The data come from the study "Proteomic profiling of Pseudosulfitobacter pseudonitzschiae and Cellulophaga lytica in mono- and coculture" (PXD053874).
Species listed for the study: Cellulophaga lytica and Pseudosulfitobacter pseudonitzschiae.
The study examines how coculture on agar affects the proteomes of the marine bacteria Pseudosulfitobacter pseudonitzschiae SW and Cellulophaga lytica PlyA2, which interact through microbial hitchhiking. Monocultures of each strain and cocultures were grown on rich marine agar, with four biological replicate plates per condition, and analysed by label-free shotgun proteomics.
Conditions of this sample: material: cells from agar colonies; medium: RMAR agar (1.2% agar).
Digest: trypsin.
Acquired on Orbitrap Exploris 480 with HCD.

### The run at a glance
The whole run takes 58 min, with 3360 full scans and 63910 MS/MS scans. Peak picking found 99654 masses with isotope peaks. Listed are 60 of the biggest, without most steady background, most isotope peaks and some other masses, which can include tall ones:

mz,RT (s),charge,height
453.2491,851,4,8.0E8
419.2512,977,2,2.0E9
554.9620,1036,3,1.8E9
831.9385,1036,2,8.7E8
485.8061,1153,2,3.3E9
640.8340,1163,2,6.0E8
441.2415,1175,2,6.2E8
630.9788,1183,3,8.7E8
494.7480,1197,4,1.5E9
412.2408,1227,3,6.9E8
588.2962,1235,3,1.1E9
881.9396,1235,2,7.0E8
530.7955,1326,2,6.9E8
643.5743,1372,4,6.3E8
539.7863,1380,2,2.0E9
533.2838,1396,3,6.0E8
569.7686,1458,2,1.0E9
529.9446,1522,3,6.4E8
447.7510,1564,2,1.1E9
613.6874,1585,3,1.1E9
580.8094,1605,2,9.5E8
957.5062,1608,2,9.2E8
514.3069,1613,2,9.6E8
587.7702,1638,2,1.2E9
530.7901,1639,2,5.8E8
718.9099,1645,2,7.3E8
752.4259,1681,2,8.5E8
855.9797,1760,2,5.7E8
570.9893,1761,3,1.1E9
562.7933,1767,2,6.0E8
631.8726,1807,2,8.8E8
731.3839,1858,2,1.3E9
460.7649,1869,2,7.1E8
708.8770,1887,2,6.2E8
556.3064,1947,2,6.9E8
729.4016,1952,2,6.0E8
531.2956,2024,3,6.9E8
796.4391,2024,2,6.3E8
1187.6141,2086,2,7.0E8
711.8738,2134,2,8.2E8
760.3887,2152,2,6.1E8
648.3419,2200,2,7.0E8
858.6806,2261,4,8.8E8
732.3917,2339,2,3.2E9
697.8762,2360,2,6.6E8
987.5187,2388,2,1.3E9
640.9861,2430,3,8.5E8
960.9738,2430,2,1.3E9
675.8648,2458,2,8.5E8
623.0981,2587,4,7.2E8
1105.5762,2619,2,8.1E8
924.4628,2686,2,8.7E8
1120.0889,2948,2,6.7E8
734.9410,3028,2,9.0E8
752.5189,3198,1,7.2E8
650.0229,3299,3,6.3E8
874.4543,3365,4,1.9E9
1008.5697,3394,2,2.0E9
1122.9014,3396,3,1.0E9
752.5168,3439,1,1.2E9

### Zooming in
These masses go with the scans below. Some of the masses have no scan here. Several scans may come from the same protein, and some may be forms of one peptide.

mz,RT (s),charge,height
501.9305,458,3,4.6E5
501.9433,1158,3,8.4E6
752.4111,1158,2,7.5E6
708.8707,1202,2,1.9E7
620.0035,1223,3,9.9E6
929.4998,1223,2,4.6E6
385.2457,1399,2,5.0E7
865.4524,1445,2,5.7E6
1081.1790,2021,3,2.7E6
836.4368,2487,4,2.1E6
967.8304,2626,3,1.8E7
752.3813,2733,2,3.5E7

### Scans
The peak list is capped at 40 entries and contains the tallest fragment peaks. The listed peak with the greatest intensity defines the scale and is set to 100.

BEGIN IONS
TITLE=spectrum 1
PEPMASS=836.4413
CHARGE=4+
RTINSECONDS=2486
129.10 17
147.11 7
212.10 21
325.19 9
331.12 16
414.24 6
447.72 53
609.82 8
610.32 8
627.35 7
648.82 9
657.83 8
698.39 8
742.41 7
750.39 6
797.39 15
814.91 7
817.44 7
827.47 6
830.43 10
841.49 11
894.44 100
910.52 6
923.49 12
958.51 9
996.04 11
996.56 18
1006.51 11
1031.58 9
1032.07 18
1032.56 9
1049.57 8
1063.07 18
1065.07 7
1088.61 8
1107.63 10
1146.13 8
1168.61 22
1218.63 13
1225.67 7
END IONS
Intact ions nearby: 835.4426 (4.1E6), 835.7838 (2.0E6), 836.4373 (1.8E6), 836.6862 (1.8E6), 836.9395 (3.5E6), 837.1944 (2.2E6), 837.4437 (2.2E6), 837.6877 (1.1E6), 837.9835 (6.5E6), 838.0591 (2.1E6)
Peak assignments:
mz,ion
147.11,y1 +K
797.39,y7
894.44,y8 +P
447.72,y8++
1218.63,y11 +PNI
609.82,y11++
958.51,y19++
742.41,b7
841.49,b8 +V
657.83,b12++
1006.51,b20++
1063.07,b21++ +L
1168.61,b23++ +PN
129.10,y1-H2O
648.82,b12-H2O++
212.10,internal PN
325.19,internal LPN
414.24,internal KDGL
610.32,y11++ isotope
Proposed peptide: AIEKATQVNETELAAAAKDGLPNIPGMDSLFK - highly likely

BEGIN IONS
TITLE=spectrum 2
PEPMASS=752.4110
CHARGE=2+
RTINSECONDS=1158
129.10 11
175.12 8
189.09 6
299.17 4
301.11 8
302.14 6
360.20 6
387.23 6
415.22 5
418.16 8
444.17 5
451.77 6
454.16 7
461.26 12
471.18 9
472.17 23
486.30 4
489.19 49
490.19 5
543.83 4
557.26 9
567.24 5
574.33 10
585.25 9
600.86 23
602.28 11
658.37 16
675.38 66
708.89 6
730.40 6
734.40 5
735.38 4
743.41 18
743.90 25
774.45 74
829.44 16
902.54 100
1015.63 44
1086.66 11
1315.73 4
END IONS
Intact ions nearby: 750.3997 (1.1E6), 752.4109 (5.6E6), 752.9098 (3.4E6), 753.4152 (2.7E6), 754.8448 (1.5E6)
Peak assignments:
mz,ion
175.12,y1 +R
360.20,y3 +AN
574.33,y5 +IT
675.38,y6 +T
774.45,y7 +V
902.54,y8 +K
451.77,y8++
1015.63,y9 +I
1086.66,y10 +A
543.83,y10++
600.86,y11++ +N
1315.73,y12 +D
658.37,y12++
708.89,y13++ +T
189.09,b2 +ST
418.16,b4 +DN
489.19,b5 +A
602.28,b6 +I
829.44,b8 +KV
471.18,b5-H2O
472.17,b5-NH3
585.25,b6-NH3
743.41,parent-H2O++
743.90,parent-NH3++
299.17,internal NAI
301.11,internal DNA
387.23,internal TITA
Proposed peptide: STDNAIKVTITANR - almost certain

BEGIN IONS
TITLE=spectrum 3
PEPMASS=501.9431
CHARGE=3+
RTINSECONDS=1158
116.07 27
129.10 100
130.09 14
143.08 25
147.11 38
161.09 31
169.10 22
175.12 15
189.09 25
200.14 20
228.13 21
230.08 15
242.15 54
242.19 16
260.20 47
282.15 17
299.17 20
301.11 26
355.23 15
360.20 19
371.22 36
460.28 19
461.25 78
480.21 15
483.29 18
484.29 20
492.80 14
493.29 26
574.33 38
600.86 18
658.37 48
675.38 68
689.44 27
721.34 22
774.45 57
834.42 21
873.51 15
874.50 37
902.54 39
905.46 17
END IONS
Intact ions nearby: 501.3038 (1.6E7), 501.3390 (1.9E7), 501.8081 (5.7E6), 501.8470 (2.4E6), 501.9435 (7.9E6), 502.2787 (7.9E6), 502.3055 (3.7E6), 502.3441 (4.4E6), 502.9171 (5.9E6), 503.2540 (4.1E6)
Same neutral mass as scan 2, in a different charge state and at about the same time. Shared peaks include that scan's y1, y3, y5, y6, y7, y8, y11++ and y12++.
Peak assignments:
mz,ion
175.12,y1 +R
360.20,y3 +AN
461.25,y4 +T
574.33,y5 +I
675.38,y6 +T
774.45,y7 +V
902.54,y8 +K
600.86,y11++ +NAI
658.37,y12++ +D
189.09,b2 +ST
161.09,a2
299.17,internal NAI
301.11,internal DNA
Proposed peptide: STDNAIKVTITANR - almost certain

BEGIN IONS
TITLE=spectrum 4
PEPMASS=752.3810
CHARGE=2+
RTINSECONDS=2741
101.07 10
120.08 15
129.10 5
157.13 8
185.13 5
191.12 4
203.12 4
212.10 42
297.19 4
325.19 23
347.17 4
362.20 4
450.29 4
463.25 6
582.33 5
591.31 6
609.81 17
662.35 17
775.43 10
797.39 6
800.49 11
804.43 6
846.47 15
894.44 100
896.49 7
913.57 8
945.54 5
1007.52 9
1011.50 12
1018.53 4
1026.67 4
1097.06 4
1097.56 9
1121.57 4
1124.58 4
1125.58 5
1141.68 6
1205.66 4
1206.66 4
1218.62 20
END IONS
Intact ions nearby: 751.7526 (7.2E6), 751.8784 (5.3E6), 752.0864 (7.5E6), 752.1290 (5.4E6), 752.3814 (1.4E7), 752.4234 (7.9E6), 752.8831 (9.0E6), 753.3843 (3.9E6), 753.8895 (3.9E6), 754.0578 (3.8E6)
Compared with scan 1, this peptide measures about 1838.99 Da lighter. Recurring here: scan 1's y7, y8, y11 and y11++.
Peak assignments:
mz,ion
797.39,y7
894.44,y8 +P
1007.52,y9 +I
1121.57,y10 +N
1218.62,y11 +P
609.81,y11++
129.10,y1-H2O
325.19,internal LPN
120.08,imm(F)
Proposed peptide: DGLPNIPGMDSLFK - highly likely
Looks chimeric with: AIPILLNEDTDLVALAQTGTGK, charge 3, m/z 751.75; its peaks: b2 185.13, y4 362.20, y5 463.25, y6 591.31, y7 662.35, y8 775.43, y9 846.47, y10 945.54

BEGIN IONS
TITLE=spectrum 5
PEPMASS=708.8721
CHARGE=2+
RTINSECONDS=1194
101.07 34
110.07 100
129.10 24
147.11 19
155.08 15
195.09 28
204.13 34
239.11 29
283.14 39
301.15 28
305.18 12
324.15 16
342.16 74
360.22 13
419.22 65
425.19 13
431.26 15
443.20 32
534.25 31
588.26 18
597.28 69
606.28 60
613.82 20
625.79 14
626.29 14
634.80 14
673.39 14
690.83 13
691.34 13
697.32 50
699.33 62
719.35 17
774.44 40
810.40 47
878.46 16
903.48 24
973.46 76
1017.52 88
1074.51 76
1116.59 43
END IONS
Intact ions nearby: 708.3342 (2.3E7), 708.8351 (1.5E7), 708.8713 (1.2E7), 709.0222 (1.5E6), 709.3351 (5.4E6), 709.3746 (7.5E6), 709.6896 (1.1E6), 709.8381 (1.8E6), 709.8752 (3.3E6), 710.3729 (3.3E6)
Peak assignments:
mz,ion
147.11,y1 +K
360.22,y4 +AAA
431.26,y5 +A
673.39,y7 +EL
774.44,y8 +T
903.48,y9 +E
1017.52,y10 +N
1116.59,y11 +V
301.15,b3 +ATQ
129.10,y1-H2O
613.82,y12-H2O++
155.08,b2-H2O
283.14,b3-H2O
101.07,imm(Q)
Proposed peptide: ATQVNETELAAAAK - almost certain
Looks chimeric with: FGHTYLYDGGTGK, charge 2, m/z 708.33; its peaks: y2 204.13, y3 305.18, b3 342.16, y5 419.22, b4 443.20, y6 534.25, y7 697.32, b6 719.35, y8 810.40, y9 973.46, y10 1074.51

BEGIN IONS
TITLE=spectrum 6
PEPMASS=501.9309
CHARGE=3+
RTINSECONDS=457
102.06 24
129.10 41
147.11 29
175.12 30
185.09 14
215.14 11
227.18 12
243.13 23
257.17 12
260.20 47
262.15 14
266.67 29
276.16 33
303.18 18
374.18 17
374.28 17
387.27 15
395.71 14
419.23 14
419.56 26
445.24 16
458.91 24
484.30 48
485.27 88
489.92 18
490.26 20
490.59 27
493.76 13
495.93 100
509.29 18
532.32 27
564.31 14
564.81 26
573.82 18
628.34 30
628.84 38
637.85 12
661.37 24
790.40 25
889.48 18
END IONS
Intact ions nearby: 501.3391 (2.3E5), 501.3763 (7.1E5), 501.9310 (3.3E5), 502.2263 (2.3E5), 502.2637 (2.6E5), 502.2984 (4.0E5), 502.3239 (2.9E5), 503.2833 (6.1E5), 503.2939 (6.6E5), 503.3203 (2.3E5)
Peak assignments:
mz,ion
175.12,y1 +R
303.18,y2 +Q
532.32,y4 +TK
266.67,y4++
661.37,y5 +E
790.40,y6 +E
395.71,y6++
889.48,y7 +V
445.24,y7++
509.29,y8++ +K
458.91,y11+++ +TQQ
564.31,y9-H2O++
564.81,y9-NH3++
628.34,y10-H2O++
628.84,y10-NH3++
102.06,a1
495.93,parent-H2O+++
485.27,internal QKVE
Proposed peptide: ETQQKVEETKQR - almost certain

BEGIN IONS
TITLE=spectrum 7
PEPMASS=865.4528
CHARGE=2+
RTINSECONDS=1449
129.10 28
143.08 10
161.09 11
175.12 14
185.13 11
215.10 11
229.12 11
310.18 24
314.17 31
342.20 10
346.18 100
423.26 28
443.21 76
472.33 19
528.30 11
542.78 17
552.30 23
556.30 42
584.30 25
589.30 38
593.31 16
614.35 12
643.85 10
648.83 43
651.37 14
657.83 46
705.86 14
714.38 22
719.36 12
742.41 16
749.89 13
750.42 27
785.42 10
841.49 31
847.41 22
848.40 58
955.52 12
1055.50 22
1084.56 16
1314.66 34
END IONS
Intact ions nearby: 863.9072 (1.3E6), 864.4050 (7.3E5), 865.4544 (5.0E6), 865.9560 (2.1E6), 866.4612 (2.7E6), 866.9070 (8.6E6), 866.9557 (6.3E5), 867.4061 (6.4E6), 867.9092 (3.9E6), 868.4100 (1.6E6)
Against scan 1, the neutral mass is about 1612.85 Da lighter. Shared peaks include that scan's b7, b8 and b12++.
Peak assignments:
mz,ion
161.09,y2 +AA
185.13,b2 +AI
314.17,b3 +E
614.35,b6 +KAT
742.41,b7 +Q
841.49,b8 +V
955.52,b9 +N
1084.56,b10 +E
542.78,b10++
593.31,b11++ +T
1314.66,b12 +E
657.83,b12++
714.38,b13++ +L
749.89,b14++ +A
785.42,b15++ +A
143.08,y2-H2O
584.30,b11-H2O++
648.83,b12-H2O++
705.86,b13-NH3++
Proposed peptide: AIEKATQVNETELAAAA - almost certain

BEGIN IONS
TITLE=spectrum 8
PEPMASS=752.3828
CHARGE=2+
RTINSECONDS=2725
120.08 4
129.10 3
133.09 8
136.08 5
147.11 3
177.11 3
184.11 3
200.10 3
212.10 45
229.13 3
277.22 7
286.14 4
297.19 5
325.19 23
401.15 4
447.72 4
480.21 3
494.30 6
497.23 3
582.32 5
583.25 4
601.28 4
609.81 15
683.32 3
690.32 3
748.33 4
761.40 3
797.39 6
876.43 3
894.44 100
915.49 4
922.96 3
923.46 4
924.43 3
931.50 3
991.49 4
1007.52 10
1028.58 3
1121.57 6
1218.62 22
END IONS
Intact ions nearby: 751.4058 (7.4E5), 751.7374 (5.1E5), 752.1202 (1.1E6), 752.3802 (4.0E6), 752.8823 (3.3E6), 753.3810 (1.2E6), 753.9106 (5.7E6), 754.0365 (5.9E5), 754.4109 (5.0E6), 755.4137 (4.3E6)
The same precursor as scan 4 and at about the same time. The peaks in common include scan 4's y7, y8, y9, y10, y11 and y11++.
Peak assignments:
mz,ion
147.11,y1 +K
494.30,y4 +SLF
797.39,y7 +GMD
894.44,y8 +P
447.72,y8++
1007.52,y9 +I
1121.57,y10 +N
1218.62,y11 +P
609.81,y11++
286.14,b3 +DGL
497.23,b5 +PN
129.10,y1-H2O
876.43,y8-H2O
480.21,b5-NH3
184.11,internal PN-CO
212.10,internal PN
325.19,internal LPN
401.15,internal PGMD
120.08,imm(F)
Proposed peptide: DGLPNIPGMDSLFK - almost certain

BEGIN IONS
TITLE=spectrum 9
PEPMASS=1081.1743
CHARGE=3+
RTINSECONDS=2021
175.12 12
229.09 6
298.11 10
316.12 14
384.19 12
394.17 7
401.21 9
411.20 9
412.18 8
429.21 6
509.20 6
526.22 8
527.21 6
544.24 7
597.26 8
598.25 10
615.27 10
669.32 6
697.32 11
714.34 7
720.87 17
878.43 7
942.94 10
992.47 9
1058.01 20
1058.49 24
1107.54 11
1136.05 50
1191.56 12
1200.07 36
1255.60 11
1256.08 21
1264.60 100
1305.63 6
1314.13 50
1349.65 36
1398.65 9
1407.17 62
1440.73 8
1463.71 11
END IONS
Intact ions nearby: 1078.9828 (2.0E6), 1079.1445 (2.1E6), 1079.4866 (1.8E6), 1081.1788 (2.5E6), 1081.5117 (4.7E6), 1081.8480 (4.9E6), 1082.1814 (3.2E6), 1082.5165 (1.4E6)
Peak assignments:
mz,ion
175.12,y1 +R
1440.73,y14
720.87,y14++
878.43,y17++ +EAD
942.94,y18++ +E
992.47,y19++ +V
1058.01,y20++ +M
1107.54,y21++ +V
1136.05,y22++ +G
1200.07,y23++ +Q
1264.60,y24++ +E
1314.13,y25++ +V
1349.65,y26++ +A
1407.17,y27++ +D
1463.71,y28++ +L
229.09,b3 +GGN
316.12,b4 +S
429.21,b5 +L
544.24,b6 +D
615.27,b7 +A
714.34,b8 +V
1191.56,y23-NH3++
1255.60,y24-H2O++
1256.08,y24-NH3++
1305.63,y25-NH3++
1398.65,y27-NH3++
298.11,b4-H2O
411.20,b5-H2O
412.18,b5-NH3
526.22,b6-H2O
527.21,b6-NH3
597.26,b7-H2O
598.25,b7-NH3
697.32,b8-NH3
401.21,a5
Proposed peptide: GGNSLDAVEQGVMVEEADANNNTVGLGGRPDR - highly likely

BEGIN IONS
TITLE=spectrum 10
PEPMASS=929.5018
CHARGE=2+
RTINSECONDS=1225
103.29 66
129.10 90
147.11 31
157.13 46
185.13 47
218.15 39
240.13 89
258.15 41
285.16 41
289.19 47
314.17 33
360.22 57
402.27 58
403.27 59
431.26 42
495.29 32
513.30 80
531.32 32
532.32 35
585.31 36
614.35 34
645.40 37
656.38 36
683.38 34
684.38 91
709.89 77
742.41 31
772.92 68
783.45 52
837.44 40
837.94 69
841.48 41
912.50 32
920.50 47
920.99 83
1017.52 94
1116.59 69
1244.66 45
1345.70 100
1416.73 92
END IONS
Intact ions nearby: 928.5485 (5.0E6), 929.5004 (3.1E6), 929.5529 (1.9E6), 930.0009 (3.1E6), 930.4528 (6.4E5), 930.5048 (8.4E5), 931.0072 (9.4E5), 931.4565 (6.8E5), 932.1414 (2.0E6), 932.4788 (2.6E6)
Relative to scan 7, this peptide measures about 128.10 Da heavier. The peaks in common include scan 7's b2, b3, b6, b7 and b8. Shifted by that mass: that scan's y2 to 289.19 (y3 here).
Peak assignments:
mz,ion
147.11,y1 +K
218.15,y2 +A
289.19,y3 +A
360.22,y4 +A
431.26,y5 +A
1017.52,y10
1116.59,y11 +V
1244.66,y12 +Q
1345.70,y13 +T
1416.73,y14 +A
772.92,y15++ +K
837.44,y16++ +E
185.13,b2 +AI
314.17,b3 +E
513.30,b5 +KA
614.35,b6 +T
742.41,b7 +Q
841.48,b8 +V
129.10,y1-H2O
495.29,b5-H2O
157.13,a2
920.50,parent-H2O++
920.99,parent-NH3++
240.13,internal EK-H2O
258.15,internal EK
285.16,internal AAAA
837.94,y16++ isotope
Proposed peptide: AIEKATQVNETELAAAAK - almost certain

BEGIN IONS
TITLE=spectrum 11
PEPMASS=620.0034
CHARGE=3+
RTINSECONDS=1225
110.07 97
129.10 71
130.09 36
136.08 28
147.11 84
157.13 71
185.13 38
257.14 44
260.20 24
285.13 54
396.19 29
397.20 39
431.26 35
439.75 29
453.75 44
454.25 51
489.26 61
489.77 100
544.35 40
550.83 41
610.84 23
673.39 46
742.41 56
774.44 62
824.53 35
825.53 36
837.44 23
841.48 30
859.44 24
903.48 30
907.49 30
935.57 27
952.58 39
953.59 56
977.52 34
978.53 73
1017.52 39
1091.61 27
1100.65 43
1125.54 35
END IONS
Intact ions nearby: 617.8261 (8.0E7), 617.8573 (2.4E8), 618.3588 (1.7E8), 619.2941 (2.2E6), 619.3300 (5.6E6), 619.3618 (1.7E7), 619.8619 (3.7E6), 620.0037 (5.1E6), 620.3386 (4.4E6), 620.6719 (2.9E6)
Same neutral mass as scan 10, at another charge and at about the same time. Shared peaks include scan 10's b2, b7, b8, y1, y5, y10 and y16++.
Peak assignments:
mz,ion
147.11,y1 +K
431.26,y5
544.35,y6 +L
673.39,y7 +E
774.44,y8 +T
903.48,y9 +E
1017.52,y10 +N
837.44,y16++
185.13,b2 +AI
742.41,b7
841.48,b8 +V
129.10,y1-H2O
130.09,y1-NH3
157.13,a2
Proposed peptide: AIEKATQVNETELAAAAK - almost certain

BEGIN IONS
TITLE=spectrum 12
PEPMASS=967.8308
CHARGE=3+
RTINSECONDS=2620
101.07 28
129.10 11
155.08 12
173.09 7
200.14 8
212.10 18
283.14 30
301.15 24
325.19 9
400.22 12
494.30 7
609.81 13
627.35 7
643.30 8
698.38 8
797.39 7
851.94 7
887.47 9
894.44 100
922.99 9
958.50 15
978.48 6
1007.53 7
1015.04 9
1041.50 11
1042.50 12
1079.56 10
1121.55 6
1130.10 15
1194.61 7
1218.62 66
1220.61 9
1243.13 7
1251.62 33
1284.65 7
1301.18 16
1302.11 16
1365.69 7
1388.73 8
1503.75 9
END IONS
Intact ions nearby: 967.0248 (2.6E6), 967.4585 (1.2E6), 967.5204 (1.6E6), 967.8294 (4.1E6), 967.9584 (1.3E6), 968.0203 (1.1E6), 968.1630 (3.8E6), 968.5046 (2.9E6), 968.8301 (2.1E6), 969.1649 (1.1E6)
Against scan 1, this peptide measures about 441.27 Da lighter. Recurring here: that scan's y7, y8, y11, y11++ and y19++. Moved by the same mass: scan 1's b7 to 301.15 (b3 here), b8 to 400.22 (b4 here).
Peak assignments:
mz,ion
494.30,y4
797.39,y7 +GMD
894.44,y8 +P
1007.53,y9 +I
1218.62,y11 +PN
609.81,y11++
1388.73,y13 +GL
1503.75,y14 +D
851.94,y16++ +AK
887.47,y17++ +A
922.99,y18++ +A
958.50,y19++ +A
1015.04,y20++ +L
1079.56,y21++ +E
1130.10,y22++ +T
1194.61,y23++ +E
1251.62,y24++ +N
1301.18,y25++ +V
173.09,b2 +AT
301.15,b3 +Q
400.22,b4 +V
643.30,b6 +NE
129.10,y1-H2O
1243.13,y24-NH3++
155.08,b2-H2O
283.14,b3-H2O
200.14,internal AK
212.10,internal PN
325.19,internal LPN
101.07,imm(Q)
Proposed peptide: ATQVNETELAAAAKDGLPNIPGMDSLFK - almost certain

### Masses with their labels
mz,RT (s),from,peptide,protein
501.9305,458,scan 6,ETQQKVEETKQR,Nucleoid-associated protein Celly_2719 (F0RAH3)
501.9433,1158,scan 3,STDNAIKVTITANR,Nucleoid-associated protein Celly_2719 (F0RAH3)
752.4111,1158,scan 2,STDNAIKVTITANR,Nucleoid-associated protein Celly_2719 (F0RAH3)
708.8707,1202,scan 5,ATQVNETELAAAAK,Nucleoid-associated protein Celly_2719 (F0RAH3)
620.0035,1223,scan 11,AIEKATQVNETELAAAAK,Nucleoid-associated protein Celly_2719 (F0RAH3)
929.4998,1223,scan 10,AIEKATQVNETELAAAAK,Nucleoid-associated protein Celly_2719 (F0RAH3)
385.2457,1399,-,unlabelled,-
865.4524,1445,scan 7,AIEKATQVNETELAAAA,Nucleoid-associated protein Celly_2719 (F0RAH3)
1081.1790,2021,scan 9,GGNSLDAVEQGVMVEEADANNNTVGLGGRPDR,N(4)-(Beta-N-acetylglucosaminyl)-L-asparaginase (F0RC34)
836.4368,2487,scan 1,AIEKATQVNETELAAAAKDGLPNIPGMDSLFK,Nucleoid-associated protein Celly_2719 (F0RAH3)
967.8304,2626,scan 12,ATQVNETELAAAAKDGLPNIPGMDSLFK,Nucleoid-associated protein Celly_2719 (F0RAH3)
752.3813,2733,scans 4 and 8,DGLPNIPGMDSLFK,Nucleoid-associated protein Celly_2719 (F0RAH3)

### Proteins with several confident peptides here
- Scans 1, 2, 3, 4, 5, 6, 7, 8, 10, 11 and 12: 8 peptides of Nucleoid-associated protein Celly_2719 (Celly_2719, F0RAH3). These scans cover residues 14-25, 35-48 and 77-108 of its 108 residues.